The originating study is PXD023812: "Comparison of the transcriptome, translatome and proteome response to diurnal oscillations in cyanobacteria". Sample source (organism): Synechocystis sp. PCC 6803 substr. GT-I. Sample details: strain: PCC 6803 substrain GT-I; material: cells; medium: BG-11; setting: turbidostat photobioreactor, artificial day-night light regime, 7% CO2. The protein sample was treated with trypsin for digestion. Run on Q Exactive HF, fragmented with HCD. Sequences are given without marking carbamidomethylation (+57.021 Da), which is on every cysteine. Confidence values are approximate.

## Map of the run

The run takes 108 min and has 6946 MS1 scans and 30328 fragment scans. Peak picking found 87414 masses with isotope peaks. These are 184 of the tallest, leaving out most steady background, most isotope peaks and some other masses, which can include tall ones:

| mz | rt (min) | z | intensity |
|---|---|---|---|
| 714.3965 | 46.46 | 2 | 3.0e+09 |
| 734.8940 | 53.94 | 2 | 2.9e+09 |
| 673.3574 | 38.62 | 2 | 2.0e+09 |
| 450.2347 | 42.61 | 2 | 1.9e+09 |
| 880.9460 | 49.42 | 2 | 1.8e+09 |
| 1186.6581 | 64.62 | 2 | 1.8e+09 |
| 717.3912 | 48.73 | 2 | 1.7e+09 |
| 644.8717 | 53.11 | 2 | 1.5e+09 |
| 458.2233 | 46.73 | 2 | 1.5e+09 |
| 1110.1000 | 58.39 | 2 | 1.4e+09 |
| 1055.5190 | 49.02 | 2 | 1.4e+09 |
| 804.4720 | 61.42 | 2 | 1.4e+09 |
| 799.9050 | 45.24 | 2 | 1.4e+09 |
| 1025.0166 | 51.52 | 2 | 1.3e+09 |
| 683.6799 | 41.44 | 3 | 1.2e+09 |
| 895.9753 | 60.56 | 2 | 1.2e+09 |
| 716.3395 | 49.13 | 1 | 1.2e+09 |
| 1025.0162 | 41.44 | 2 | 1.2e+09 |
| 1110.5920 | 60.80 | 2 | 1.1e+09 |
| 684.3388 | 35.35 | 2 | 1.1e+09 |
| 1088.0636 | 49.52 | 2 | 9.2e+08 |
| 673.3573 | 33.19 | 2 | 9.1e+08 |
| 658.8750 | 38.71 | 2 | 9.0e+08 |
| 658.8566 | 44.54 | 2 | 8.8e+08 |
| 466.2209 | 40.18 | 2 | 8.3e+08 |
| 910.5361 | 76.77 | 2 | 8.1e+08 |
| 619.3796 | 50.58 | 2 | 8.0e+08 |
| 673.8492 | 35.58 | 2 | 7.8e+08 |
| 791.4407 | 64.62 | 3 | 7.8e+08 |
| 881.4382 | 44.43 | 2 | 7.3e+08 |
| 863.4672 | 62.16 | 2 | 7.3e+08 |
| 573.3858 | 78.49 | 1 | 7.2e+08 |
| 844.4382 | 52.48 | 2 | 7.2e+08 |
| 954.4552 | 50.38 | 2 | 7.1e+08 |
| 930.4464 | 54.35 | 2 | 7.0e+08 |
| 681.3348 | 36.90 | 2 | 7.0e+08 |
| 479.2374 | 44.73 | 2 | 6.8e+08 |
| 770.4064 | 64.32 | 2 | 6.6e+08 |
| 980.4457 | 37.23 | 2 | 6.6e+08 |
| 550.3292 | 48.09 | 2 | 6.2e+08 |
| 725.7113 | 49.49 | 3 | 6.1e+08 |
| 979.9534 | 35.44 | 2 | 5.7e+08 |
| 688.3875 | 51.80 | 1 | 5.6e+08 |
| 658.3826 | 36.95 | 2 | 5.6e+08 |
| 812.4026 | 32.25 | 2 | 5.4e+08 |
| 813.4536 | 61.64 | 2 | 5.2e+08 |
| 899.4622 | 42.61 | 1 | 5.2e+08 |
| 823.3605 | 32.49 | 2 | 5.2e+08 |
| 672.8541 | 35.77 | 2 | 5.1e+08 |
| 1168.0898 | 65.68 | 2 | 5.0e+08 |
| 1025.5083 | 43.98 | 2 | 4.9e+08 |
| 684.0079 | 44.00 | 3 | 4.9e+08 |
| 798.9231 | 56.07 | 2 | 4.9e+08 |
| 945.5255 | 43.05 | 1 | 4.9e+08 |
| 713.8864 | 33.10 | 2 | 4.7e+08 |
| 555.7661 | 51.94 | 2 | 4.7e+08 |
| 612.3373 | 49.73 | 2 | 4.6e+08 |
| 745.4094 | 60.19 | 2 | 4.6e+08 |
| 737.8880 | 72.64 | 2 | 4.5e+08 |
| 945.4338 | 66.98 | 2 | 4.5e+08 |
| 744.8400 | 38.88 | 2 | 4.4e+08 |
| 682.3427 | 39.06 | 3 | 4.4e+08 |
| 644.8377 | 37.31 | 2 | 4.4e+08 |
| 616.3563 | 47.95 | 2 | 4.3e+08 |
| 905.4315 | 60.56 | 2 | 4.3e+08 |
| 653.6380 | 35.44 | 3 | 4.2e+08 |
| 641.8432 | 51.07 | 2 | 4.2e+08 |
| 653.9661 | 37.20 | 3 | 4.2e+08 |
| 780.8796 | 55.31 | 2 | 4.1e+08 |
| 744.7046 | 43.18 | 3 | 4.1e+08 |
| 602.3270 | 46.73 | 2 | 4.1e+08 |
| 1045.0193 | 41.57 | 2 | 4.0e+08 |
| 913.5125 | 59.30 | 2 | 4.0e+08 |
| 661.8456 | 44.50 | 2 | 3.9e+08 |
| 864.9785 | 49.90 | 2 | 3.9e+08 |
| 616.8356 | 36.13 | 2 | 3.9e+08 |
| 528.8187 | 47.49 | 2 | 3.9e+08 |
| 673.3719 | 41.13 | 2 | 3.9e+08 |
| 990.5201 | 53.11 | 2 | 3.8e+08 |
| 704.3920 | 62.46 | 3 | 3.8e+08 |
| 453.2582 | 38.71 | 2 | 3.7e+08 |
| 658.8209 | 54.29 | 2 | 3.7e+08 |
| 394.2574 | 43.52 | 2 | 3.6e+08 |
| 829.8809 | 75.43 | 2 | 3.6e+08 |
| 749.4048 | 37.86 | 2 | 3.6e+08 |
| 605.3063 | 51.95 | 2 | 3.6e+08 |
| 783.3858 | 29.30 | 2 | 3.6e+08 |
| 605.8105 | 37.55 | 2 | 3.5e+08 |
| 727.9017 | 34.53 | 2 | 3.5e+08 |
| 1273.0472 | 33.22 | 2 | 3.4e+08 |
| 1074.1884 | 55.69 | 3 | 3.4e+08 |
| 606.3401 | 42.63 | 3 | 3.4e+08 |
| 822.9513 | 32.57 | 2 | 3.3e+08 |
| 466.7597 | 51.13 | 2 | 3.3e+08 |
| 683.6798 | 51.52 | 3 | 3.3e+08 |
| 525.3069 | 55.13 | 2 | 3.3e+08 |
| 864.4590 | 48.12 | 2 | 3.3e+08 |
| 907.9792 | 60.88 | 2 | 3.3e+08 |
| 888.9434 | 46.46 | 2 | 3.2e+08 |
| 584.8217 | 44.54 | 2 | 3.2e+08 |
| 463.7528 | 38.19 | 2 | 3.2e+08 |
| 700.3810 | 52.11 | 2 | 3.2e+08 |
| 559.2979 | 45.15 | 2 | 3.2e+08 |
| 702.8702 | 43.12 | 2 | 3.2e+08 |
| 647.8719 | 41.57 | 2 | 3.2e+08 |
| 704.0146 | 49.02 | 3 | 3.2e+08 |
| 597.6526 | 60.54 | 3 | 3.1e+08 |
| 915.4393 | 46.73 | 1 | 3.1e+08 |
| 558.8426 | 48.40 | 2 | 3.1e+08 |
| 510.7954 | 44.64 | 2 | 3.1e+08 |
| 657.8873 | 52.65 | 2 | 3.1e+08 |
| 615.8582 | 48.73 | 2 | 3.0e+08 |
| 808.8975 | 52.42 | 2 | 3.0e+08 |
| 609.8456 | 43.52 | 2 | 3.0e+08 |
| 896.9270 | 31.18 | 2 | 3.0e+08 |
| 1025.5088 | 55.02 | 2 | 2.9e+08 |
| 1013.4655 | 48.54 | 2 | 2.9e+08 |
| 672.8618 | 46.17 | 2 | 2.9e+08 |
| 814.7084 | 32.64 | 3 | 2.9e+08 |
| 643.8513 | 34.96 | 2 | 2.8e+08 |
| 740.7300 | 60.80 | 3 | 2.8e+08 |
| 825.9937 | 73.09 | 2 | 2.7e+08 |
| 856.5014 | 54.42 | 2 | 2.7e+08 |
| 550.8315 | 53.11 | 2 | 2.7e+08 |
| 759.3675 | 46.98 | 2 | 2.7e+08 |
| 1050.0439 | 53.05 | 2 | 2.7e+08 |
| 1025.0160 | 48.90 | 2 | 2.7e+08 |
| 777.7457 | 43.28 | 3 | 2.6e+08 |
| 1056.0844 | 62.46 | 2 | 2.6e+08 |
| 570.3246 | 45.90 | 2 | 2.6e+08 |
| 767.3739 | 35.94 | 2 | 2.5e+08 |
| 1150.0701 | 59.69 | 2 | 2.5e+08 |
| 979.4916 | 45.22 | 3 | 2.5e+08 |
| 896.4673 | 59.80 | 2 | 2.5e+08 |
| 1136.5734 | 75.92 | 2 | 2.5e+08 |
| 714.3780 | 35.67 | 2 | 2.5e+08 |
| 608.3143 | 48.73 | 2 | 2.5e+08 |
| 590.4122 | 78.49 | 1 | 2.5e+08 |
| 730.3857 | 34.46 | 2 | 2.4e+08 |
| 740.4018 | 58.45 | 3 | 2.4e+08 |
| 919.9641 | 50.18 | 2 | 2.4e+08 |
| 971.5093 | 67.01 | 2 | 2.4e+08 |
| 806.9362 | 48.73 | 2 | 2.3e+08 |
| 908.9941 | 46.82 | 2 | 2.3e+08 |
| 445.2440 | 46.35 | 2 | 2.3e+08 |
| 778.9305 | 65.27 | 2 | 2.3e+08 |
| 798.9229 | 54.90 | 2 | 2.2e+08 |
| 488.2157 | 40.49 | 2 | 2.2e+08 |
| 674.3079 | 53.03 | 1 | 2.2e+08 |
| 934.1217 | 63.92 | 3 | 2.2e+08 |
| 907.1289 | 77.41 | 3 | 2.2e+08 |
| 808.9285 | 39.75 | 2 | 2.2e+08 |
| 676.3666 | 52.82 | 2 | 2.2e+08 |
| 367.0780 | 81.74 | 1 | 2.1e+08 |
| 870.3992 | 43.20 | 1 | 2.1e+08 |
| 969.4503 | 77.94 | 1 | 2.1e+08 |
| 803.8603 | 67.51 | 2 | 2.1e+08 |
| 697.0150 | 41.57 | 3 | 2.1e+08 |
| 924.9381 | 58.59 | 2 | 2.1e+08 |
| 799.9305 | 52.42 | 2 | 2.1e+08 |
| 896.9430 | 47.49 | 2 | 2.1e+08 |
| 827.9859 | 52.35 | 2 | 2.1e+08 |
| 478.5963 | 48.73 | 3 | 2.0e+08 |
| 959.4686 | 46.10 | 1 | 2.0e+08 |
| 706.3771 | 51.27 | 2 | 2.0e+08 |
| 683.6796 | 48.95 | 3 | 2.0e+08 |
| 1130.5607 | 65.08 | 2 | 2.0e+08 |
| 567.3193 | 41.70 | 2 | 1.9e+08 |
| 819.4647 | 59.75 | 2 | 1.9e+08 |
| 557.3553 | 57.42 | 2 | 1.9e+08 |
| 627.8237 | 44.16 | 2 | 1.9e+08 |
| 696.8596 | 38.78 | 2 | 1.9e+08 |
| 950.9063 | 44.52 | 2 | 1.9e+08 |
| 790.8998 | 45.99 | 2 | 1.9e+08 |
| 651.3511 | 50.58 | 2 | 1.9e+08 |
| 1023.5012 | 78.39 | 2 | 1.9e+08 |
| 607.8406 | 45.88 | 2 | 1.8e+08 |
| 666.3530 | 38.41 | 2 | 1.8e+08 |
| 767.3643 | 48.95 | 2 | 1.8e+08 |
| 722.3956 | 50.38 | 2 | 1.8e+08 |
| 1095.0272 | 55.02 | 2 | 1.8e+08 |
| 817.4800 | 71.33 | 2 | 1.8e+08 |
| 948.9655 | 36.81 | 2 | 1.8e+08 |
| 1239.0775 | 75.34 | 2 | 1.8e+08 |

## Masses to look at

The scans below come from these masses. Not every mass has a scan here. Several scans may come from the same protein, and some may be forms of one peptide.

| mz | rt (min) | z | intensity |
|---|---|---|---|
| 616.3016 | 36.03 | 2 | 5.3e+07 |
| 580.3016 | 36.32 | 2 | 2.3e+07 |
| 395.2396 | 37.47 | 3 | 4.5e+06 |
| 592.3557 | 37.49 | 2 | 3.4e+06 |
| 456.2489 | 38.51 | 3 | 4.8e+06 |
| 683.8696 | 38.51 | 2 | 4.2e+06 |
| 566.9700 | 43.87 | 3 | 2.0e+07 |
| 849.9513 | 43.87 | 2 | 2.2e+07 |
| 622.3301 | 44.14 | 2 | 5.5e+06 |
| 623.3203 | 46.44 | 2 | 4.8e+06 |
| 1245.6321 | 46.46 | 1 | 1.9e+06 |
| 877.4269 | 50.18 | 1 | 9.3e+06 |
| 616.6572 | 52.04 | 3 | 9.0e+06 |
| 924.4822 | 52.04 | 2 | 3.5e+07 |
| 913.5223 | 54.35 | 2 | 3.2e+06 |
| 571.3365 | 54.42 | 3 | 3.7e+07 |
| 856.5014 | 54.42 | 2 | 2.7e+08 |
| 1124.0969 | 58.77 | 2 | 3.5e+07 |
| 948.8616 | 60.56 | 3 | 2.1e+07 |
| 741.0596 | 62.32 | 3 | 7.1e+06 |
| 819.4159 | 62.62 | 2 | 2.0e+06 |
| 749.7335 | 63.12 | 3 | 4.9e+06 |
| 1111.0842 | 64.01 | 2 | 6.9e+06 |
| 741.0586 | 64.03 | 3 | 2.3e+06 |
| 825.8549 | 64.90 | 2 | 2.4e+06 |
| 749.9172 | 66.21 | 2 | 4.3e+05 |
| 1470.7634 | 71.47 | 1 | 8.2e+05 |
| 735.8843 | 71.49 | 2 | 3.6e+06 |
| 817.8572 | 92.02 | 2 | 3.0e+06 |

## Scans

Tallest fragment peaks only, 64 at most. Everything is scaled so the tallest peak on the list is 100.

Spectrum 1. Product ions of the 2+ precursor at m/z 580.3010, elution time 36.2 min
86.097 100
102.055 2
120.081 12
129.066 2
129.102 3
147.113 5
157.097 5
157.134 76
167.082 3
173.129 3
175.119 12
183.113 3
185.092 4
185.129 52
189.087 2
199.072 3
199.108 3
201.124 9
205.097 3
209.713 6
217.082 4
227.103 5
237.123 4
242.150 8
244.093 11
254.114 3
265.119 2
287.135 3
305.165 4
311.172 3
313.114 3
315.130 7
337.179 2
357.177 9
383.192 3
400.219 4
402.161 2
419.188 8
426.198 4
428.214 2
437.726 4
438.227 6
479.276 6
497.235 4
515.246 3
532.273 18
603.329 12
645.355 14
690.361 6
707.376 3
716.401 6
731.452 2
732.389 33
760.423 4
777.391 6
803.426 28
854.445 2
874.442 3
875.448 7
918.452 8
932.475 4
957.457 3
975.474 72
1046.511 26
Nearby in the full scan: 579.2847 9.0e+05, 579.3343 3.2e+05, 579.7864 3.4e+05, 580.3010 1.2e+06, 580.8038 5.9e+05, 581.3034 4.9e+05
Candidate: LAGDASILDER
ID confidence: 99%
Fragment ions: 175.12 is y1, 419.19 is y3, 532.27 is y4, 645.36 is y5, 732.39 is y6, 803.43 is y7, 918.45 is y8, 975.47 is y9, 1046.51 is y10, 185.13 is b2, 242.15 is b3, 357.18 is b4, 428.21 is b5, 515.25 is b6, 287.14 is y2-NH3, 402.16 is y3-NH3, 957.46 is y9-H2O, 497.24 is b6-H2O, 157.13 is a2, 400.22 is a5, 129.07 is int(AG), 173.13 is int(SI-CO), 183.11 is int(SI-H2O), 201.12 is int(SI), 244.09 is int(AGD), 315.13 is int(AGDA), 86.10 is imm. L/I, 102.06 is imm. E

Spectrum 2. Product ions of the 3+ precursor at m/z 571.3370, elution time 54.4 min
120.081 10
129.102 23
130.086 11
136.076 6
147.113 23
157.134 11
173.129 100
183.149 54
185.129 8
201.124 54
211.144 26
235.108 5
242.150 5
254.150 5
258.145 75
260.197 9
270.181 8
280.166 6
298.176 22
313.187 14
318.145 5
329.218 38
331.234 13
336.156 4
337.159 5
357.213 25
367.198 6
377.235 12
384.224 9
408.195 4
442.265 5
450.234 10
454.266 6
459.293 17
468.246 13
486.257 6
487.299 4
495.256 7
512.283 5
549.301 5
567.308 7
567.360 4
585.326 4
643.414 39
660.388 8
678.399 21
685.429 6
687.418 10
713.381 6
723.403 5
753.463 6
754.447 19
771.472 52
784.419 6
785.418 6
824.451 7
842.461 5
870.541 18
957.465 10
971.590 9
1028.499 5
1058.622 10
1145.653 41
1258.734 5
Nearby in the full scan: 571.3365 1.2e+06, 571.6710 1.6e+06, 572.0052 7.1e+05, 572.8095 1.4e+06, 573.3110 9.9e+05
Candidate: SLGVPISSTVQAIQAIK
ID confidence: 99%
Fragment ions: 147.11 is y1, 260.20 is y2, 331.23 is y3, 459.29 is y4, 643.41 is y6, 771.47 is y7, 870.54 is y8, 971.59 is y9, 1058.62 is y10, 1145.65 is y11, 1258.73 is y12, 678.40 is y13++, 201.12 is b2, 258.15 is b3, 357.21 is b4, 454.27 is b5, 842.46 is b9, 129.10 is y1-H2O, 130.09 is y1-NH3, 442.27 is y4-NH3, 754.45 is y7-NH3, 723.40 is b8-H2O, 824.45 is b9-H2O, 173.13 is a2, 329.22 is a4, 157.13 is int(AI-CO), 183.15 is int(PI-CO), 185.13 is int(AI), 211.14 is int(PI), 242.15 is int(IQ), 254.15 is int(GVP), 270.18 is int(LGV), 280.17 is int(PIS-H2O), 298.18 is int(PIS), 313.19 is int(QAI), 384.22 is int(AIQA), 486.26 is int(PISST), 585.33 is int(PISSTV)

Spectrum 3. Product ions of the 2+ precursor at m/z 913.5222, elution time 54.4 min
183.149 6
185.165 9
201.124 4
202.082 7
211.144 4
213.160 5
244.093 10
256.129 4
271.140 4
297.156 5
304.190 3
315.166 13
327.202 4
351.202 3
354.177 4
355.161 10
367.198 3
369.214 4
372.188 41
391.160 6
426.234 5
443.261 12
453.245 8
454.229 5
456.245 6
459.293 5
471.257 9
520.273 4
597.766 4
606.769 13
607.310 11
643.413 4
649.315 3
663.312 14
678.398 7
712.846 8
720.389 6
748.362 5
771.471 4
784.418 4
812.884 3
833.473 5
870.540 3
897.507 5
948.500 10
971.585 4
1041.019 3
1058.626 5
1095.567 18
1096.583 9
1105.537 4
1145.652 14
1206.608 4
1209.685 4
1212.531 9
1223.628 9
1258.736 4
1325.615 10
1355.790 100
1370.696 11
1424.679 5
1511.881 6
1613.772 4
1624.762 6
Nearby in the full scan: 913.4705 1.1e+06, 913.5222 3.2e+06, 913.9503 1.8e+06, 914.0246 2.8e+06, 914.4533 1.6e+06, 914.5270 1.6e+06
Relative to scan 2, this peptide measures about 114.04 Da heavier. Shared peaks include that scan's y6, y7, y8, y9, y10, y11, y12 and y13++. Shifted by that mass: scan 2's b2 to 315.17 (b3 here), b3 to 372.19 (b4 here), b4 to 471.26 (b5 here).
Candidate: NSLGVPISSTVQAIQAIK
ID confidence: 99%
Fragment ions: 459.29 is y4, 643.41 is y6, 771.47 is y7, 870.54 is y8, 971.59 is y9, 1058.63 is y10, 1145.65 is y11, 1258.74 is y12, 1355.79 is y13, 678.40 is y13++, 1511.88 is y15, 202.08 is b2, 315.17 is b3, 372.19 is b4, 471.26 is b5, 297.16 is b3-H2O, 354.18 is b4-H2O, 355.16 is b4-NH3, 453.25 is b5-H2O, 454.23 is b5-NH3, 443.26 is a5, 183.15 is int(PI-CO), 201.12 is int(SL), 211.14 is int(PI)

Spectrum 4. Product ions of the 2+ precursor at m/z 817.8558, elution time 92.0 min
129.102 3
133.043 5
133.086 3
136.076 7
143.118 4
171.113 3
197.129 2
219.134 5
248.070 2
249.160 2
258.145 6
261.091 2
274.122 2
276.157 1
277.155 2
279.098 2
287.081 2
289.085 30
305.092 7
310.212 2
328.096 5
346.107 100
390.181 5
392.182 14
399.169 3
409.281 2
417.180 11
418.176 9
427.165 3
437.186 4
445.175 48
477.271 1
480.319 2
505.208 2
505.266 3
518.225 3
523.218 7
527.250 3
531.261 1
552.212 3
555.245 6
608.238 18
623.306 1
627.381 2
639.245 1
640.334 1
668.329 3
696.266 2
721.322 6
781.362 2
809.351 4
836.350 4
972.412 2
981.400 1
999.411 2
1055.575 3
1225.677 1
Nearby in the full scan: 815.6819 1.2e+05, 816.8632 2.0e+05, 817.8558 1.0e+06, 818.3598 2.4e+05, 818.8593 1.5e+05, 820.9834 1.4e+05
Candidate: [Formyl]-EMGVYLDYICSGLS
ID confidence: 90%
Fragment ions: 219.13 is y2, 276.16 is y3, 523.22 is y5, 289.09 is b2, 346.11 is b3, 445.18 is b4, 608.24 is b5, 721.32 is b6, 836.35 is b7, 999.41 is b8, 258.15 is y3-H2O, 505.21 is y5-H2O, 781.36 is y7-H2O, 328.10 is b3-H2O, 427.17 is b4-H2O, 981.40 is b8-H2O, 261.09 is a2, 417.18 is a4, 809.35 is precursor-NH3++, 143.12 is int(GL-CO), 171.11 is int(GL), 248.07 is int(CS), 249.16 is int(YL-CO), 274.12 is int(IC), 277.16 is int(YL), 279.10 is int(DY), 287.08 is int(CSG-H2O), 305.09 is int(CSG), 392.18 is int(YLD), 418.18 is int(ICSG), 437.19 is int(YIC), 505.27 is int(LDYI), 552.21 is int(DYIC), 555.25 is int(YLDY), 133.04 is imm. C(cam), 136.08 is imm. Y

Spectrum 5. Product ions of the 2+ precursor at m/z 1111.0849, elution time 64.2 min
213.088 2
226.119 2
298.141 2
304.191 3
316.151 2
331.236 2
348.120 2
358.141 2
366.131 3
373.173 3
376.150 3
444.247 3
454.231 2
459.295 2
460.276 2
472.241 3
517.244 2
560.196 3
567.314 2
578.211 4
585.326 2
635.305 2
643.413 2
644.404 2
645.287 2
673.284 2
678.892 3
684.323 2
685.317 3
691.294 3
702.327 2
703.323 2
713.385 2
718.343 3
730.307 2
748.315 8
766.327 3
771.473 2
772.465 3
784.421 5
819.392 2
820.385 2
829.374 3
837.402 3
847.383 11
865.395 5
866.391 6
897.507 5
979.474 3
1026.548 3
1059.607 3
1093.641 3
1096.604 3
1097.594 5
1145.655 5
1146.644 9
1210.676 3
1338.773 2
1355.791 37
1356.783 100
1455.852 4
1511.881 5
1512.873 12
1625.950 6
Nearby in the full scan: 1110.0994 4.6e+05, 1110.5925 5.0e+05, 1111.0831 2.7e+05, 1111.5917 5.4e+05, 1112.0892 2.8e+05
Against scan 2, this peptide measures about 509.17 Da heavier. Recurring here: that scan's y3, y4 and y6.
Candidate: ETYN[Deamidated]SLGVPISSTVQ[Deamidated]AIQAIK
ID confidence: 65%
Other contenders: ETYN[Deamidated]SLGVPISSTVQAIQ[Deamidated]AIK - 30%
Fragment ions under the best match: 331.24 is y3, 459.30 is y4, 643.41 is y6, 772.47 is y7, 1059.61 is y10, 1146.64 is y11, 1356.78 is y13, 678.89 is y13++, 1455.85 is y14, 1512.87 is y15, 1625.95 is y16, 766.33 is b7, 865.40 is b8, 1338.77 is y13-H2O, 213.09 is b2-H2O, 376.15 is b3-H2O, 578.21 is b5-H2O, 691.29 is b6-H2O, 748.32 is b7-H2O, 847.38 is b8-H2O, 837.40 is a8, 298.14 is int(N[Deamidated]SL-H2O), 316.15 is int(N[Deamidated]SL), 348.12 is int(YN[Deamidated]S-H2O), 366.13 is int(YN[Deamidated]S), 373.17 is int(N[Deamidated]SLG), 585.33 is int(PISSTV)

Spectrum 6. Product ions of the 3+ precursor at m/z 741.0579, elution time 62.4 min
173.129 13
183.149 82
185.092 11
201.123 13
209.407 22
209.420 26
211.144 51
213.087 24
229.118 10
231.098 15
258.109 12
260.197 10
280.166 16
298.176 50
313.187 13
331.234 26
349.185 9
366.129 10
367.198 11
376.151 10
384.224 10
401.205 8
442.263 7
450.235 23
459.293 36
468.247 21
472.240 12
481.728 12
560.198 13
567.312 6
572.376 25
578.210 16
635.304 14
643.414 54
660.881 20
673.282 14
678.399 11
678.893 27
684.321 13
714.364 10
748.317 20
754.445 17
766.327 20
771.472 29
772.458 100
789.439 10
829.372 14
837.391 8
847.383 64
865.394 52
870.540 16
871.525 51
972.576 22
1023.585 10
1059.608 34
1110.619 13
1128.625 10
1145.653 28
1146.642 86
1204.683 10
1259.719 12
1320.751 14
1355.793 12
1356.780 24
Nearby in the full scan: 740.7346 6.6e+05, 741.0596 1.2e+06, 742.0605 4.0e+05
Compared with scan 2, the neutral mass is about 509.16 Da heavier. Shared peaks include that scan's y2, y3, y4 and y6.
Candidate: ETYN[Deamidated]SLGVPISSTVQ[Deamidated]AIQAIK
ID confidence: 95%
Fragment ions: 260.20 is y2, 331.23 is y3, 459.29 is y4, 572.38 is y5, 643.41 is y6, 772.46 is y7, 871.53 is y8, 972.58 is y9, 1059.61 is y10, 1146.64 is y11, 1259.72 is y12, 1356.78 is y13, 678.89 is y13++, 231.10 is b2, 766.33 is b7, 865.39 is b8, 442.26 is y4-NH3, 1128.63 is y11-H2O, 213.09 is b2-H2O, 376.15 is b3-H2O, 578.21 is b5-H2O, 748.32 is b7-H2O, 847.38 is b8-H2O, 173.13 is int(SL-CO), 183.15 is int(PI-CO), 201.12 is int(SL), 211.14 is int(PI), 229.12 is int(VQ[Deamidated]), 280.17 is int(PIS-H2O), 298.18 is int(PIS), 313.19 is int(AIQ), 366.13 is int(YN[Deamidated]S), 384.22 is int(AIQA), 401.21 is int(TVQ[Deamidated]A)

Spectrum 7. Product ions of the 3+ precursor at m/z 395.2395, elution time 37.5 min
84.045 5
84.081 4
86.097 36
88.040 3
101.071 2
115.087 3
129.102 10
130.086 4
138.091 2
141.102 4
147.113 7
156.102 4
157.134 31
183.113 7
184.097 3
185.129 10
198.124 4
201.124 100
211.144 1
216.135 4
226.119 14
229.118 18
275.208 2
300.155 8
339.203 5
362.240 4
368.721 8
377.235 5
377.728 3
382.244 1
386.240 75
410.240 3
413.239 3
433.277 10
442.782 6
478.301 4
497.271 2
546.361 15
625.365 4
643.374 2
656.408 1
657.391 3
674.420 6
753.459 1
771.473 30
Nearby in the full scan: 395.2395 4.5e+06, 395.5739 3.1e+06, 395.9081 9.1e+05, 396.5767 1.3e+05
Candidate: DLALPQLASKK
ID confidence: 99%
Fragment ions: 147.11 is y1, 275.21 is y2, 362.24 is y3, 433.28 is y4, 546.36 is y5, 674.42 is y6, 771.47 is y7, 386.24 is y7++, 442.78 is y8++, 478.30 is y9++, 229.12 is b2, 300.16 is b3, 413.24 is b4, 129.10 is y1-H2O, 130.09 is y1-NH3, 656.41 is y6-H2O, 657.39 is y6-NH3, 753.46 is y7-H2O, 377.24 is y7-H2O++, 377.73 is y7-NH3++, 88.04 is a1, 201.12 is a2, 157.13 is int(LA-CO), 185.13 is int(LA), 198.12 is int(PQ-CO), 211.14 is int(LP), 216.14 is int(SK), 226.12 is int(PQ), 339.20 is int(LPQ), 410.24 is int(ALPQ), 497.27 is int(PQLAS), 625.37 is int(PQLASK), 84.05 is imm. Q-NH3, 84.08 is imm. K-NH3, 86.10 is imm. L/I, 101.07 is imm. Q

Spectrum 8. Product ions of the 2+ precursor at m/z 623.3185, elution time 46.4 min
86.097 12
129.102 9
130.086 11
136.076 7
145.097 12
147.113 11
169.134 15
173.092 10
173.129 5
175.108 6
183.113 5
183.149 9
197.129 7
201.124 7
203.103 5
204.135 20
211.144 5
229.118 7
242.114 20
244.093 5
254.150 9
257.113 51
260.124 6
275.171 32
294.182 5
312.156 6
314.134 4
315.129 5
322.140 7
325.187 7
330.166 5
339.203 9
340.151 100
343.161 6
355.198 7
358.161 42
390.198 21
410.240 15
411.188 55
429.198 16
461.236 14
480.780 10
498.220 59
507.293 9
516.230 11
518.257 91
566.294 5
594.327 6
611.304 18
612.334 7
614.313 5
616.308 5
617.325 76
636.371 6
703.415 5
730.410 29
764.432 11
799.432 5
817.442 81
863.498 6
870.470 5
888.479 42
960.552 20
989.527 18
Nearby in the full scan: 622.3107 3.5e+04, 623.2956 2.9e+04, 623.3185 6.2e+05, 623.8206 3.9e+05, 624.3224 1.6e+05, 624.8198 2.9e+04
Candidate: [Formyl]-EVTASLVGADAGK
ID confidence: 90%
Fragment ions: 147.11 is y1, 204.14 is y2, 275.17 is y3, 390.20 is y4, 461.24 is y5, 518.26 is y6, 617.33 is y7, 730.41 is y8, 817.44 is y9, 888.48 is y10, 989.53 is y11, 257.11 is b2, 358.16 is b3, 429.20 is b4, 516.23 is b5, 129.10 is y1-H2O, 130.09 is y1-NH3, 799.43 is y9-H2O, 870.47 is y10-H2O, 340.15 is b3-H2O, 411.19 is b4-H2O, 498.22 is b5-H2O, 611.30 is b6-H2O, 229.12 is a2, 330.17 is a3, 614.31 is precursor-H2O++, 145.10 is int(TA-CO), 173.09 is int(TA), 173.13 is int(VT-CO), 183.11 is int(VT-H2O), 201.12 is int(VT), 242.11 is int(TAS-H2O), 244.09 is int(GAD), 260.12 is int(TAS), 315.13 is int(GADA), 343.16 is int(VGAD), 86.10 is imm. L/I

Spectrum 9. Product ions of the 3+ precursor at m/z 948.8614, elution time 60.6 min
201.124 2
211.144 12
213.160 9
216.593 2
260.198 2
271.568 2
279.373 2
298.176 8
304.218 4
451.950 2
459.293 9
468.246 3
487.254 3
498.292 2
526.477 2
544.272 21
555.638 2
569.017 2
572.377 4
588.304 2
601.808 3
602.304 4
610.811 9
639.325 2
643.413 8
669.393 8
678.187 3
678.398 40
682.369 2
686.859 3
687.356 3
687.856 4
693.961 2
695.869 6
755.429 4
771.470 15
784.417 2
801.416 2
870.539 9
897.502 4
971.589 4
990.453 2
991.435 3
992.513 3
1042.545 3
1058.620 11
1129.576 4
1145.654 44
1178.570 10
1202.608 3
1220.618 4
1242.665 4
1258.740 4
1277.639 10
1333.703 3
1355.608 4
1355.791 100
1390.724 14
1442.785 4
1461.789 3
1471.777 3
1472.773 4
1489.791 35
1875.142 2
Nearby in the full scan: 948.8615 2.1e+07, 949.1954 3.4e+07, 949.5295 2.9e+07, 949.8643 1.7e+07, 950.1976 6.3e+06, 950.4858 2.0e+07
Relative to scan 6, this peptide measures about 623.41 Da heavier. Recurring here: scan 6's y2, y4, y5 and y6.
Candidate: VLN[Deamidated]GLKETYNSLGVPISSTVQAIQAIK
ID confidence: 95%
Fragment ions: 260.20 is y2, 459.29 is y4, 572.38 is y5, 643.41 is y6, 771.47 is y7, 870.54 is y8, 971.59 is y9, 1058.62 is y10, 1145.65 is y11, 1258.74 is y12, 1355.79 is y13, 678.40 is y13++, 213.16 is b2, 498.29 is b5, 755.43 is b7, 1220.62 is b11, 610.81 is b11++, 1333.70 is b12, 1390.72 is b13, 695.87 is b13++, 1489.79 is b14, 669.39 is y13-H2O++, 1202.61 is b11-H2O, 601.81 is b11-H2O++, 602.30 is b11-NH3++, 686.86 is b13-H2O++, 687.36 is b13-NH3++, 1471.78 is b14-H2O, 1472.77 is b14-NH3, 1461.79 is a14, 201.12 is int(SL), 211.14 is int(PI), 298.18 is int(PIS), 687.86 is b13-NH3++ iso1

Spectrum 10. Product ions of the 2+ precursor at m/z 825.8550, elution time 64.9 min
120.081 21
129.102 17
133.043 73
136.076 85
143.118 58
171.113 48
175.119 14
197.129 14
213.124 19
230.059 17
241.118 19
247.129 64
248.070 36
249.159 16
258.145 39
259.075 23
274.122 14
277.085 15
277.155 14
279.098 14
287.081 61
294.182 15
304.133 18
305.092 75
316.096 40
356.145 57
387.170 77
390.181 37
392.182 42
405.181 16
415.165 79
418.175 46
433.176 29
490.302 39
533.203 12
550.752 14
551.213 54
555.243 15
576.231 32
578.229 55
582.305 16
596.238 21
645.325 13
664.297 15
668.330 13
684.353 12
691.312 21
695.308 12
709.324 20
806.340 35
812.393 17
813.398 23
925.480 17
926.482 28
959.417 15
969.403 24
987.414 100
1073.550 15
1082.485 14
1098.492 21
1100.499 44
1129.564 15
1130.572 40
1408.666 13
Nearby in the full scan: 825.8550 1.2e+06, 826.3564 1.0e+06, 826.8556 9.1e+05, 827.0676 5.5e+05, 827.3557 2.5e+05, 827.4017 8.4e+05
Candidate: EM[Oxidation]GVYLDYICSGLS[Formyl]
ID confidence: 75%
Other contenders: EM[Oxidation]GVYLDYICS[Formyl]GLS - 10%
Fragment ions under the best match: 247.13 is y2, 551.21 is y5, 664.30 is y6, 277.09 is b2, 433.18 is b4, 596.24 is b5, 709.32 is b6, 987.41 is b8, 1100.50 is b9, 533.20 is y5-H2O, 259.08 is b2-H2O, 316.10 is b3-H2O, 415.17 is b4-H2O, 578.23 is b5-H2O, 645.33 is b6-CH4SO, 691.31 is b6-H2O, 806.34 is b7-H2O, 969.40 is b8-H2O, 1082.49 is b9-H2O, 405.18 is a4, 959.42 is a8, 258.15 is int(SGL), 287.08 is int(CSG-H2O), 304.13 is int(M[Oxidation]GV), 305.09 is int(CSG), 392.18 is int(YLD), 418.18 is int(ICSG), 555.24 is int(YLDY), 133.04 is imm. C(cam), 136.08 is imm. Y

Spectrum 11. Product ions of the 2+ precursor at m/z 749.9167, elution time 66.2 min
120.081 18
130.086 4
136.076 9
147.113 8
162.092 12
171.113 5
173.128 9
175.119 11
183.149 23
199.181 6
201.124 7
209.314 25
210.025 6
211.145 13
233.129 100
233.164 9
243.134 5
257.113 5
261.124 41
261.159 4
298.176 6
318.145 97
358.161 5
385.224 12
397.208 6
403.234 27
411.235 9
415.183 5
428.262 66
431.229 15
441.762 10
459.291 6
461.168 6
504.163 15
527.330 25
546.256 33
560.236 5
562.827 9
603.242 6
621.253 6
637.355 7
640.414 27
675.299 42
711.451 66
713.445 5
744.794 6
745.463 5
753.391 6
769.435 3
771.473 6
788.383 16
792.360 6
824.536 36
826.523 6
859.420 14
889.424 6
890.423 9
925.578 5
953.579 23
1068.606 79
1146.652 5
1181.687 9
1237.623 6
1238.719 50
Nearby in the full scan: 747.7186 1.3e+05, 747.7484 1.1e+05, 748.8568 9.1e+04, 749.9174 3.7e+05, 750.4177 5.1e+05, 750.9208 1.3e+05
Candidate: [Delta:H(2)C(2)]-AYGIDEIALVPGVR
ID confidence: 90%
Fragment ions: 175.12 is y1, 428.26 is y4, 527.33 is y5, 640.41 is y6, 711.45 is y7, 824.54 is y8, 953.58 is y9, 1068.61 is y10, 1181.69 is y11, 1238.72 is y12, 261.12 is b2, 318.15 is b3, 431.23 is b4, 546.26 is b5, 675.30 is b6, 788.38 is b7, 859.42 is b8, 411.24 is y4-NH3, 233.13 is a2, 403.23 is a4, 171.11 is int(GI), 243.13 is int(EI), 358.16 is int(IDE), 415.18 is int(GIDE), 136.08 is imm. Y

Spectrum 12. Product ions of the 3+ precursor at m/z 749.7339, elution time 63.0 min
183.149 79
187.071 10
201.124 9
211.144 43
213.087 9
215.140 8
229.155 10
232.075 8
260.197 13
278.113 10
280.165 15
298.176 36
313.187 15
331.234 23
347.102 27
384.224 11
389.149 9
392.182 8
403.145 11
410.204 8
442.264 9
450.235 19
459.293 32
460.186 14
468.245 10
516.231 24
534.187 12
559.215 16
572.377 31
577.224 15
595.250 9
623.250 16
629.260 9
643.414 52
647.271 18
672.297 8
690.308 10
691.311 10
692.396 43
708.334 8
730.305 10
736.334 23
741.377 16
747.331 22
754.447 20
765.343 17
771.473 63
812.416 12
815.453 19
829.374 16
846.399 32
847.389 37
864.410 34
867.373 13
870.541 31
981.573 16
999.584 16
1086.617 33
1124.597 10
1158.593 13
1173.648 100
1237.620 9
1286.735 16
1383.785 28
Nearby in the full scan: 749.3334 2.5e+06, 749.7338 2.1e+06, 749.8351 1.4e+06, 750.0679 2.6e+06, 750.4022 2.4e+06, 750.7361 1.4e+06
Against scan 6, the neutral mass is about 26.03 Da heavier. Shared peaks include that scan's y2, y3, y4, y5 and y6.
Candidate: ETYNSLGVPISST[Formyl]VQAIQAIK
ID confidence: 85%
Fragment ions: 260.20 is y2, 331.23 is y3, 459.29 is y4, 572.38 is y5, 643.41 is y6, 771.47 is y7, 870.54 is y8, 999.58 is y9, 1086.62 is y10, 1173.65 is y11, 1286.74 is y12, 1383.79 is y13, 692.40 is y13++, 765.34 is b7, 864.41 is b8, 442.26 is y4-NH3, 754.45 is y7-NH3, 981.57 is y9-H2O, 213.09 is b2-H2O, 577.22 is b5-H2O, 690.31 is b6-H2O, 747.33 is b7-H2O, 846.40 is b8-H2O, 847.39 is b8-NH3, 183.15 is int(PI-CO), 201.12 is int(SL), 211.14 is int(PI), 278.11 is int(YN), 280.17 is int(PIS-H2O), 298.18 is int(PIS), 313.19 is int(QAI), 384.22 is int(AIQA)

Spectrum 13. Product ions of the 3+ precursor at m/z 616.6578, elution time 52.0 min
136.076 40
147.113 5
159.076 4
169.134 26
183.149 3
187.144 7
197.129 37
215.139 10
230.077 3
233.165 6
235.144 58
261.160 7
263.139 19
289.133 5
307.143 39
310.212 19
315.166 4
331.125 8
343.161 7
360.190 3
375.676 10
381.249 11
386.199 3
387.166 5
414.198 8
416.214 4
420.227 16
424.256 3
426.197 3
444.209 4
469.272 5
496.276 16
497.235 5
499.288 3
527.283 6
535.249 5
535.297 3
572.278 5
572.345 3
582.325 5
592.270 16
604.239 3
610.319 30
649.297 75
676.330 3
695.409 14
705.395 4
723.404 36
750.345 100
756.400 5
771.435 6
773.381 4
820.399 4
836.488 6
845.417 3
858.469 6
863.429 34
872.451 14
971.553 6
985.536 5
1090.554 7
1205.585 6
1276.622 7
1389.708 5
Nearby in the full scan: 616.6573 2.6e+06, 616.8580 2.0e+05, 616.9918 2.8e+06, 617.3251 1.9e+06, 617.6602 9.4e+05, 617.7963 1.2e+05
Candidate: YVPVIADGGIITGGDICK
ID confidence: 99%
Fragment ions: 147.11 is y1, 307.14 is y2, 420.23 is y3, 535.25 is y4, 592.27 is y5, 649.30 is y6, 750.35 is y7, 375.68 is y7++, 863.43 is y8, 1090.55 is y11, 1205.59 is y12, 1276.62 is y13, 1389.71 is y14, 263.14 is b2, 360.19 is b3, 572.35 is b5, 872.45 is b9, 985.54 is b10, 289.13 is y2-H2O, 845.42 is y8-H2O, 235.14 is a2, 159.08 is int(TG), 169.13 is int(VP-CO), 187.14 is int(IT-CO), 197.13 is int(VP), 215.14 is int(IT), 230.08 is int(DGG), 310.21 is int(PVI), 331.13 is int(TGGD), 343.16 is int(DGGI), 381.25 is int(PVIA), 496.28 is int(PVIAD), 136.08 is imm. Y

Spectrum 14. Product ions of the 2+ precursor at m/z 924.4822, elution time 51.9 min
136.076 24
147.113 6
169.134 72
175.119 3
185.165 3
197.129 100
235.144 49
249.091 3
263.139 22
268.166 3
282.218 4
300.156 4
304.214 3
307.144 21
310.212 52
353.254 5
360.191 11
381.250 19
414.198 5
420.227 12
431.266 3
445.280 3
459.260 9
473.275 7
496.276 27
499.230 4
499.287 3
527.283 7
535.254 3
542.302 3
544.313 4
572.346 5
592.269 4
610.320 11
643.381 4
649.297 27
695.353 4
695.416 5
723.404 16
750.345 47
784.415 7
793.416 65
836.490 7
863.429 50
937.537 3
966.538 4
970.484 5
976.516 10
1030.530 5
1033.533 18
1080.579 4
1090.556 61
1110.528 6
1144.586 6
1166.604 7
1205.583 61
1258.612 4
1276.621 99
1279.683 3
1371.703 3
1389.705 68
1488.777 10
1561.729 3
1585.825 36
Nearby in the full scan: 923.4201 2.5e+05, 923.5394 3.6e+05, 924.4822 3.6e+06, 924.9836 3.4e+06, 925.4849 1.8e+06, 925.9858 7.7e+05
The same neutral mass as scan 13, in a different charge state and at about the same time. Recurring here: that scan's y4, y6, y7, y8, y11, y12, y13 and y14.
Candidate: YVPVIADGGIITGGDICK
ID confidence: 99%
Fragment ions: 147.11 is y1, 307.14 is y2, 420.23 is y3, 535.25 is y4, 649.30 is y6, 750.35 is y7, 863.43 is y8, 976.52 is y9, 1033.53 is y10, 1090.56 is y11, 1205.58 is y12, 1276.62 is y13, 1389.71 is y14, 695.35 is y14++, 1488.78 is y15, 1585.83 is y16, 793.42 is y16++, 263.14 is b2, 360.19 is b3, 459.26 is b4, 572.35 is b5, 643.38 is b6, 1258.61 is y13-H2O, 1371.70 is y14-H2O, 784.42 is y16-H2O++, 235.14 is a2, 431.27 is a4, 169.13 is int(VP-CO), 197.13 is int(VP), 300.16 is int(IAD), 310.21 is int(PVI), 381.25 is int(PVIA), 496.28 is int(PVIAD), 136.08 is imm. Y

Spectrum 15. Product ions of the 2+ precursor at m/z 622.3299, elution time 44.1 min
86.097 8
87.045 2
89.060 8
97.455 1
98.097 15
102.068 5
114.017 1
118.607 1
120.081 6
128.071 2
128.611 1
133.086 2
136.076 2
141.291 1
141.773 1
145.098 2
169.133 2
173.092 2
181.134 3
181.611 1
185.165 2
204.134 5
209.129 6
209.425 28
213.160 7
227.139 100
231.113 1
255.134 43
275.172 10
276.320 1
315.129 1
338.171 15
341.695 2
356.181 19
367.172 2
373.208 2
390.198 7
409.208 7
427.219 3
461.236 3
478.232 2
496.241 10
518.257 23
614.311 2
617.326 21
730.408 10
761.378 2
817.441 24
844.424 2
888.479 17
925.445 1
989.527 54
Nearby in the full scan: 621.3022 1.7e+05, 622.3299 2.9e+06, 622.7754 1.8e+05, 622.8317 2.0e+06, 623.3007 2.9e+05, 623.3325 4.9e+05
Compared with scan 8, this peptide measures about 1.98 Da lighter. The peaks in common include scan 8's y4, y5, y6, y7, y8, y9, y10 and y11. Shifted by that mass: scan 8's b2 to 255.13, b3 to 356.18, b4 to 427.22.
Candidate: [Delta:H(2)C(2)]-EVTASLVGADAGK
ID confidence: 85%
Fragment ions: 204.13 is y2, 275.17 is y3, 390.20 is y4, 461.24 is y5, 518.26 is y6, 617.33 is y7, 730.41 is y8, 817.44 is y9, 888.48 is y10, 989.53 is y11, 255.13 is b2, 356.18 is b3, 427.22 is b4, 338.17 is b3-H2O, 409.21 is b4-H2O, 496.24 is b5-H2O, 128.07 is a1, 227.14 is a2, 145.10 is int(TA-CO), 173.09 is int(TA), 185.17 is int(LV-CO), 213.16 is int(LV), 315.13 is int(GADA), 373.21 is int(TASL), 86.10 is imm. L/I

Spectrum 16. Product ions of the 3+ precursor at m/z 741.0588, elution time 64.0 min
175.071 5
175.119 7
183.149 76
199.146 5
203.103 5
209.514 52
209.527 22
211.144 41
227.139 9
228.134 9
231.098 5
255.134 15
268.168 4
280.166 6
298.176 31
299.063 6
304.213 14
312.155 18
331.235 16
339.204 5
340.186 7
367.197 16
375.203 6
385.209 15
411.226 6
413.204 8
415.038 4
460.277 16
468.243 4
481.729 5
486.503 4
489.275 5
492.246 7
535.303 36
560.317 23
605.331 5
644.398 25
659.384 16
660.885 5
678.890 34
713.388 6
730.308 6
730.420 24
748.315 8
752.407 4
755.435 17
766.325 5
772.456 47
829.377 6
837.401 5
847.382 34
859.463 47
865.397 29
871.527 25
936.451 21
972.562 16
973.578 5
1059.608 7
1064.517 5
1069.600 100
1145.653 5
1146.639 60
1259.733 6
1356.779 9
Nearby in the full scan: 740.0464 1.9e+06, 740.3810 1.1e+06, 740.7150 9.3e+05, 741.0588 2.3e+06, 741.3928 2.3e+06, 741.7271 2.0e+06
Same precursor as scan 6, but 2 min later. A modification may sit on another residue here, which would move the fragments between the two sites. Shared peaks include scan 6's y7, y8, y9, y10, y11, y12, y13 and y13++.
Candidate: ETYN[Deamidated]SLGVPISSTVQAIQ[Deamidated]AIK
ID confidence: 95%
Fragment ions: 331.24 is y3, 460.28 is y4, 644.40 is y6, 772.46 is y7, 871.53 is y8, 972.56 is y9, 1059.61 is y10, 1146.64 is y11, 1259.73 is y12, 1356.78 is y13, 678.89 is y13++, 231.10 is b2, 766.33 is b7, 865.40 is b8, 755.44 is y7-NH3, 748.32 is b7-H2O, 847.38 is b8-H2O, 203.10 is a2, 837.40 is a8, 280.17 is int(PIS-H2O), 298.18 is int(PIS), 385.21 is int(PISS)

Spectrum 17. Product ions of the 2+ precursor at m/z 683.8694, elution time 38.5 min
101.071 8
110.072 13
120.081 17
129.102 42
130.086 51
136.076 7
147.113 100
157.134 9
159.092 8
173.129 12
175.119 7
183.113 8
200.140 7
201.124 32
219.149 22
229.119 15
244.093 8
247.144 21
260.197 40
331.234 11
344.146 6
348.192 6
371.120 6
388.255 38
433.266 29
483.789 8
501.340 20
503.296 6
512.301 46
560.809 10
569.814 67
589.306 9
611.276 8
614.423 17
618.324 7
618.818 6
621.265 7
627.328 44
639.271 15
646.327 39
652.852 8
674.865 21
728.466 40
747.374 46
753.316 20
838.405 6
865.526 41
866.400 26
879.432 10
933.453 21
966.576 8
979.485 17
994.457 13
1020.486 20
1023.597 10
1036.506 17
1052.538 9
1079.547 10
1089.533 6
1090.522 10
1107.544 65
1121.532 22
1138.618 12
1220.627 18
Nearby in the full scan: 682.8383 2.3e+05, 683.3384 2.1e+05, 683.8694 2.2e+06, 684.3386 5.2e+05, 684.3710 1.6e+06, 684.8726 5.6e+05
Candidate: LDDGTHNLLGAIK
ID confidence: 99%
Fragment ions: 147.11 is y1, 260.20 is y2, 331.23 is y3, 388.26 is y4, 501.34 is y5, 614.42 is y6, 728.47 is y7, 865.53 is y8, 433.27 is y8++, 966.58 is y9, 483.79 is y9++, 1023.60 is y10, 512.30 is y10++, 1138.62 is y11, 569.81 is y11++, 627.33 is y12++, 229.12 is b2, 344.15 is b3, 639.27 is b6, 753.32 is b7, 866.40 is b8, 979.49 is b9, 1036.51 is b10, 1107.54 is b11, 1220.63 is b12, 129.10 is y1-H2O, 130.09 is y1-NH3, 503.30 is y10-H2O++, 560.81 is y11-H2O++, 618.32 is y12-H2O++, 618.82 is y12-NH3++, 621.27 is b6-H2O, 1089.53 is b11-H2O, 1090.52 is b11-NH3, 201.12 is a2, 611.28 is a6, 838.41 is a8, 1079.55 is a11, 674.87 is precursor-H2O++, 110.07 is imm. H

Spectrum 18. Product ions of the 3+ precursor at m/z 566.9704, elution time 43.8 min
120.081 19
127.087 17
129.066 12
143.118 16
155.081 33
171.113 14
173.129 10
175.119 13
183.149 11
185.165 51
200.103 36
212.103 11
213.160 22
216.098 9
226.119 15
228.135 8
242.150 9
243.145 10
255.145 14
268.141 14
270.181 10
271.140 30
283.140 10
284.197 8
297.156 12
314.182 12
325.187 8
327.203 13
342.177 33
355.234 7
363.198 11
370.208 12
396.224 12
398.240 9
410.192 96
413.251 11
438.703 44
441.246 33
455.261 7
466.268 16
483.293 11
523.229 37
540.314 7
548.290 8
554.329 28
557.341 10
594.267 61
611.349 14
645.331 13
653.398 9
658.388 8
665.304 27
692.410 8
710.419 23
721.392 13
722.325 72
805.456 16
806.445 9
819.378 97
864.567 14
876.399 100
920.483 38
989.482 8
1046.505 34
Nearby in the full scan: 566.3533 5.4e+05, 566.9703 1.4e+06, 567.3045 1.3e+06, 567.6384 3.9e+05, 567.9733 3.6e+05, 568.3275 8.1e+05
Candidate: AGAAAVLVGIGPGAACTSR
ID confidence: 99%
Fragment ions: 175.12 is y1, 363.20 is y3, 523.23 is y4, 594.27 is y5, 665.30 is y6, 722.33 is y7, 819.38 is y8, 410.19 is y8++, 876.40 is y9, 438.70 is y9++, 989.48 is y10, 1046.51 is y11, 129.07 is b2, 200.10 is b3, 271.14 is b4, 342.18 is b5, 441.25 is b6, 554.33 is b7, 653.40 is b8, 710.42 is b9, 692.41 is b9-H2O, 243.15 is a4, 314.18 is a5, 413.25 is a6, 127.09 is int(GP-CO), 143.12 is int(AV-CO), 155.08 is int(GP), 171.11 is int(AV), 185.17 is int(VL-CO), 212.10 is int(GPG), 213.16 is int(VL), 226.12 is int(PGA), 228.14 is int(GIG), 242.15 is int(AAV), 270.18 is int(LVG), 283.14 is int(GPGA), 284.20 is int(AVL), 297.16 is int(PGAA), 325.19 is int(GIGP), 327.20 is int(VGIG), 355.23 is int(AAVL)

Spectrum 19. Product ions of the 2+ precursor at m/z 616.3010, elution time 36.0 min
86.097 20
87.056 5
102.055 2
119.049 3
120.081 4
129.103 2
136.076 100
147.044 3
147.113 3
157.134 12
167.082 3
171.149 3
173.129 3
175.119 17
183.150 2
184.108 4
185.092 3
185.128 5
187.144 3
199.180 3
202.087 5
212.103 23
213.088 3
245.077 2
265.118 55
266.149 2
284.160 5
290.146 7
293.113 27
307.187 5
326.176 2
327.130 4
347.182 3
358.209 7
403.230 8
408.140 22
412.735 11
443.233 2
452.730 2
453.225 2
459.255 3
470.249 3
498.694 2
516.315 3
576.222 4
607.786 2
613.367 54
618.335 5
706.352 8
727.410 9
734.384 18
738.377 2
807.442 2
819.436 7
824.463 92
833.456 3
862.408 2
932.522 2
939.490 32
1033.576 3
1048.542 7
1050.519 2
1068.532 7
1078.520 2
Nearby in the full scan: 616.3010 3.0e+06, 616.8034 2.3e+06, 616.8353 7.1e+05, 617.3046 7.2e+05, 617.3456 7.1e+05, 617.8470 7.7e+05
Candidate: YEDPNPILDR
ID confidence: 99%
Fragment ions: 175.12 is y1, 290.15 is y2, 403.23 is y3, 516.32 is y4, 613.37 is y5, 307.19 is y5++, 727.41 is y6, 824.46 is y7, 412.74 is y7++, 939.49 is y8, 470.25 is y8++, 1068.53 is y9, 293.11 is b2, 408.14 is b3, 807.44 is y7-NH3, 1050.52 is y9-H2O, 265.12 is a2, 607.79 is precursor-NH3++, 184.11 is int(PN-CO), 185.09 is int(DP-CO), 212.10 is int(PN), 213.09 is int(DP), 245.08 is int(ED), 327.13 is int(DPN), 86.10 is imm. L/I, 87.06 is imm. N, 102.06 is imm. E, 136.08 is imm. Y

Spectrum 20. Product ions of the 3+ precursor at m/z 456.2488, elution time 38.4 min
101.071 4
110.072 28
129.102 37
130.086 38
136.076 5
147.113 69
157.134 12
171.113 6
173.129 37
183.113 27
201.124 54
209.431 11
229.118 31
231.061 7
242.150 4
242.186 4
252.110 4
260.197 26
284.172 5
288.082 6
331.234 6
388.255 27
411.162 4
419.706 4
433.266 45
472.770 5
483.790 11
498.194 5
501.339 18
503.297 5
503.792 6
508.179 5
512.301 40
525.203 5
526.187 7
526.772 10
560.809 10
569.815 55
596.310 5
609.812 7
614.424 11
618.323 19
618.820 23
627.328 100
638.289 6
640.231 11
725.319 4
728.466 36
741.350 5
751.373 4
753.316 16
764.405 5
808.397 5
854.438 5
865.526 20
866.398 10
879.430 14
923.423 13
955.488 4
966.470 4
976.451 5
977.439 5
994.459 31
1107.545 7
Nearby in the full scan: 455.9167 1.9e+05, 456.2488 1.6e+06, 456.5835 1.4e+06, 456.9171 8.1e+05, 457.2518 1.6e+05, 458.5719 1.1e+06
The same neutral mass as scan 17, at another charge and at about the same time. Recurring here: that scan's y6, y7, y8, y8++, y9++, y10++, y11++ and y12++.
Candidate: LDDGTHNLLGAIK
ID confidence: 99%
Fragment ions: 147.11 is y1, 260.20 is y2, 331.23 is y3, 388.26 is y4, 501.34 is y5, 614.42 is y6, 728.47 is y7, 865.53 is y8, 433.27 is y8++, 483.79 is y9++, 512.30 is y10++, 569.82 is y11++, 627.33 is y12++, 229.12 is b2, 753.32 is b7, 866.40 is b8, 1107.55 is b11, 129.10 is y1-H2O, 130.09 is y1-NH3, 242.19 is y2-H2O, 503.30 is y10-H2O++, 503.79 is y10-NH3++, 560.81 is y11-H2O++, 618.32 is y12-H2O++, 618.82 is y12-NH3++, 201.12 is a2, 725.32 is a7, 171.11 is int(LG), 231.06 is int(DD), 242.15 is int(LGA), 252.11 is int(HN), 288.08 is int(DDG), 411.16 is int(DGTH), 110.07 is imm. H

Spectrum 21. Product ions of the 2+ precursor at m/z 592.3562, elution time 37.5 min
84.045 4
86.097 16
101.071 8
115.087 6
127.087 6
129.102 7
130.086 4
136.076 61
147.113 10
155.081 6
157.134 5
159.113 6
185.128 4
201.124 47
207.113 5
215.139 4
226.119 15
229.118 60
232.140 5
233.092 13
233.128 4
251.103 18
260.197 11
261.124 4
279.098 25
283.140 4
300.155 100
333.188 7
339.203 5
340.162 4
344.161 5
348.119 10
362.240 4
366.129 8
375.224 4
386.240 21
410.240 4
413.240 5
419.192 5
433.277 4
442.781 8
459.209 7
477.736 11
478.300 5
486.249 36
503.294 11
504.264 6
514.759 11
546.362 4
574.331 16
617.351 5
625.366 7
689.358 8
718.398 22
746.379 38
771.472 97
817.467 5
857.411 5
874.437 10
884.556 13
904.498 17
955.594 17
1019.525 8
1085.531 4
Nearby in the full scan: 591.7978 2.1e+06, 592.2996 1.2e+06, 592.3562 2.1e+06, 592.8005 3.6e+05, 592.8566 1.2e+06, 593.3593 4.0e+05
Same neutral mass as scan 7, in a different charge state and at about the same time. Shared peaks include scan 7's y1, y3, y4, y5, y7, y7++, y8++ and y9++.
Candidate: DLALPQLASKK
ID confidence: 99%
Fragment ions: 147.11 is y1, 362.24 is y3, 433.28 is y4, 546.36 is y5, 771.47 is y7, 386.24 is y7++, 884.56 is y8, 442.78 is y8++, 955.59 is y9, 478.30 is y9++, 229.12 is b2, 300.16 is b3, 413.24 is b4, 129.10 is y1-H2O, 130.09 is y1-NH3, 201.12 is a2, 157.13 is int(LA-CO), 185.13 is int(LA), 226.12 is int(PQ), 339.20 is int(LPQ), 410.24 is int(ALPQ), 625.37 is int(PQLASK), 84.05 is imm. Q-NH3, 86.10 is imm. L/I, 101.07 is imm. Q

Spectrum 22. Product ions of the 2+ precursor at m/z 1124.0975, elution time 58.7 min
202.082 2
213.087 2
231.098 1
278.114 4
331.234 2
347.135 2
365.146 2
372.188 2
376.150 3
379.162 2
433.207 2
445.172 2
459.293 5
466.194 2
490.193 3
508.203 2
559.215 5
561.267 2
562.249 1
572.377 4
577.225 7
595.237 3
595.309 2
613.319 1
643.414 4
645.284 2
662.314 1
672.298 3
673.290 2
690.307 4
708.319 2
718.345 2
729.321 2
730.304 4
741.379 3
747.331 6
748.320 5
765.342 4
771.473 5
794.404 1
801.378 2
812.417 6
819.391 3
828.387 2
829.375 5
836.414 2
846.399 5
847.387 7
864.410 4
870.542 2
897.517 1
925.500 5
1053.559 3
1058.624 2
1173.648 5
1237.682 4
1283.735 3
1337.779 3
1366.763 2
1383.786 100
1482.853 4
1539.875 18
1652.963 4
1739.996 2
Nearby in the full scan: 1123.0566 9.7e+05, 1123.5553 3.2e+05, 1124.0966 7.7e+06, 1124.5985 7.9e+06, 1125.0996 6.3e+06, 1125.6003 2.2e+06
The same neutral mass as scan 12, in a different charge state, but 4 min earlier. A modification may sit on another residue here, which would move the fragments between the two sites. The peaks in common include scan 12's y3, y4, y5, y6, y7, y8, y11 and y13.
Candidate: ETYNSLGVPIS[Formyl]STVQAIQAIK
ID confidence: 80%
Fragment ions: 331.23 is y3, 459.29 is y4, 572.38 is y5, 643.41 is y6, 771.47 is y7, 870.54 is y8, 1058.62 is y10, 1173.65 is y11, 1383.79 is y13, 1482.85 is y14, 1539.88 is y15, 1652.96 is y16, 1740.00 is y17, 231.10 is b2, 508.20 is b4, 595.24 is b5, 708.32 is b6, 765.34 is b7, 864.41 is b8, 1366.76 is y13-NH3, 213.09 is b2-H2O, 376.15 is b3-H2O, 490.19 is b4-H2O, 577.23 is b5-H2O, 690.31 is b6-H2O, 747.33 is b7-H2O, 748.32 is b7-NH3, 846.40 is b8-H2O, 847.39 is b8-NH3, 836.41 is a8, 202.08 is int(NS), 278.11 is int(YN), 347.14 is int(YNS-H2O), 365.15 is int(YNS), 372.19 is int(NSLG), 379.16 is int(TYN), 466.19 is int(TYNS), 613.32 is int(PIS[Formyl]STV)

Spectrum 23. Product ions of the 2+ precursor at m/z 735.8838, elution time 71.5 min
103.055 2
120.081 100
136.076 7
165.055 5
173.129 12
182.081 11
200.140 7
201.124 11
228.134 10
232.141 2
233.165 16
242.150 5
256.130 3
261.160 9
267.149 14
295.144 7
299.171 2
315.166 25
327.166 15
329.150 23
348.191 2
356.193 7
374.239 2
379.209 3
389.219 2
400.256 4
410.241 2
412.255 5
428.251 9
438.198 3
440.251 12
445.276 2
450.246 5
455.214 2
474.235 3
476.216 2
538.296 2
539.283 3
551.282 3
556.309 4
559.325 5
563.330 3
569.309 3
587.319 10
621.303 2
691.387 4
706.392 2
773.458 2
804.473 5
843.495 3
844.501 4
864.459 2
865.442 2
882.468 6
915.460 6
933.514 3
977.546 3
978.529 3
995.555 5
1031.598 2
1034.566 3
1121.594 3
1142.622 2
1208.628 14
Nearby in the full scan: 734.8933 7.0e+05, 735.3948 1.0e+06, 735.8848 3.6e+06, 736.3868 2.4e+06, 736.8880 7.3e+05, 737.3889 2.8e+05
Candidate: SINLQPTGAIFFY
ID confidence: 99%
Fragment ions: 182.08 is y1, 329.15 is y2, 476.22 is y3, 915.46 is y8, 201.12 is b2, 315.17 is b3, 428.25 is b4, 556.31 is b5, 882.47 is b9, 995.56 is b10, 1142.62 is b11, 410.24 is b4-H2O, 538.30 is b5-H2O, 539.28 is b5-NH3, 864.46 is b9-H2O, 865.44 is b9-NH3, 977.55 is b10-H2O, 978.53 is b10-NH3, 173.13 is a2, 400.26 is a4, 200.14 is int(IN-CO), 228.13 is int(IN), 242.15 is int(LQ), 256.13 is int(PTG), 267.15 is int(FF-CO), 295.14 is int(FF), 327.17 is int(QPT), 356.19 is int(NLQ), 389.22 is int(GAIF), 440.25 is int(LQPT), 587.32 is int(PTGAIF), 120.08 is imm. F, 136.08 is imm. Y
Probably co-isolated: FLSSTELQIAFGR [z=2] - 232.14 is y2, 261.16 is b2, 348.19 is b3, 379.21 is y3, 450.25 is y4, 563.33 is y5, 691.39 is y6, 804.47 is y7, 933.51 is y8, 1034.57 is y9, 1121.59 is y10, 1208.63 is y11

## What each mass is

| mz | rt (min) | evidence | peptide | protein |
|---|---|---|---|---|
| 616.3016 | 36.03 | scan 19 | YEDPNPILDR | guaB |
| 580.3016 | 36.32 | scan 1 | LAGDASILDER | apcB |
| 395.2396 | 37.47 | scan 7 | DLALPQLASKK | psaK2 |
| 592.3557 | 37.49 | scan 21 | DLALPQLASKK | psaK2 |
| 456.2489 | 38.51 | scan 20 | LDDGTHNLLGAIK | guaB |
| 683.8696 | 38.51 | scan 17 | LDDGTHNLLGAIK | guaB |
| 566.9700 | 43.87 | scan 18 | AGAAAVLVGIGPGAACTSR | guaB |
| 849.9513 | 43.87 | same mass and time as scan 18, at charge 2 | AGAAAVLVGIGPGAACTSR | guaB |
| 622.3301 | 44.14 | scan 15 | [Delta:H(2)C(2)]-EVTASLVGADAGK | apcB |
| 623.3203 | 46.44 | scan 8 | [Formyl]-EVTASLVGADAGK | apcB |
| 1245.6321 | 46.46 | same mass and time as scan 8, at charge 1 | [Formyl]-EVTASLVGADAGK | apcB |
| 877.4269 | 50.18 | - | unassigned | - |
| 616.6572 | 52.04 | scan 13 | YVPVIADGGIITGGDICK | guaB |
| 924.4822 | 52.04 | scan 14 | YVPVIADGGIITGGDICK | guaB |
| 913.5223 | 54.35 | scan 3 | NSLGVPISSTVQAIQAIK | apcB |
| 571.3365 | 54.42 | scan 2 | SLGVPISSTVQAIQAIK | apcB |
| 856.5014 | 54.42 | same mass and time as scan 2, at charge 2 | SLGVPISSTVQAIQAIK | apcB |
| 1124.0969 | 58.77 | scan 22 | ETYNSLGVPIS[Formyl]STVQAIQAIK (uncertain) | apcB, if the peptide is right |
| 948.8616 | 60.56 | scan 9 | VLN[Deamidated]GLKETYNSLGVPISSTVQAIQAIK | apcB |
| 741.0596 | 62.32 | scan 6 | ETYN[Deamidated]SLGVPISSTVQ[Deamidated]AIQAIK | apcB |
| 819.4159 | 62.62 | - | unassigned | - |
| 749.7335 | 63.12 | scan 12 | ETYNSLGVPISST[Formyl]VQAIQAIK | apcB |
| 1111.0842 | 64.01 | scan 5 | ETYN[Deamidated]SLGVPISSTVQ[Deamidated]AIQAIK (site uncertain) | apcB |
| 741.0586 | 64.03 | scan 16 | ETYN[Deamidated]SLGVPISSTVQAIQ[Deamidated]AIK | apcB |
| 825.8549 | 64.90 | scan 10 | EM[Oxidation]GVYLDYICSGLS[Formyl] (site uncertain) | apcB |
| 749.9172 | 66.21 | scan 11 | [Delta:H(2)C(2)]-AYGIDEIALVPGVR | guaB |
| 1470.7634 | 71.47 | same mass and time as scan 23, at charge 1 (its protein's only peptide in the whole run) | SINLQPTGAIFFY | Sll0293 protein (Q55547) (rests on one peptide) |
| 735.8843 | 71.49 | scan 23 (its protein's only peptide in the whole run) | SINLQPTGAIFFY | Sll0293 protein (Q55547) (rests on one peptide) |
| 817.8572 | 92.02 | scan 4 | [Formyl]-EMGVYLDYICSGLS | apcB |

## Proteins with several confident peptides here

- Scans 1, 2, 3, 4, 5, 6, 8, 9, 10, 12, 15 and 16: 7 peptides of Allophycocyanin beta chain (apcB, Q01952). These scans cover residues 97-161 of its 161 residues. Scan 22 may belong here too.
- Scans 11, 13, 14, 17, 18, 19 and 20: 5 peptides of IMP dehydrogenase subunit (guaB, P73853). These scans cover residues 14-27, 84-93, 207-225, 255-272 and 333-345 of its 387 residues.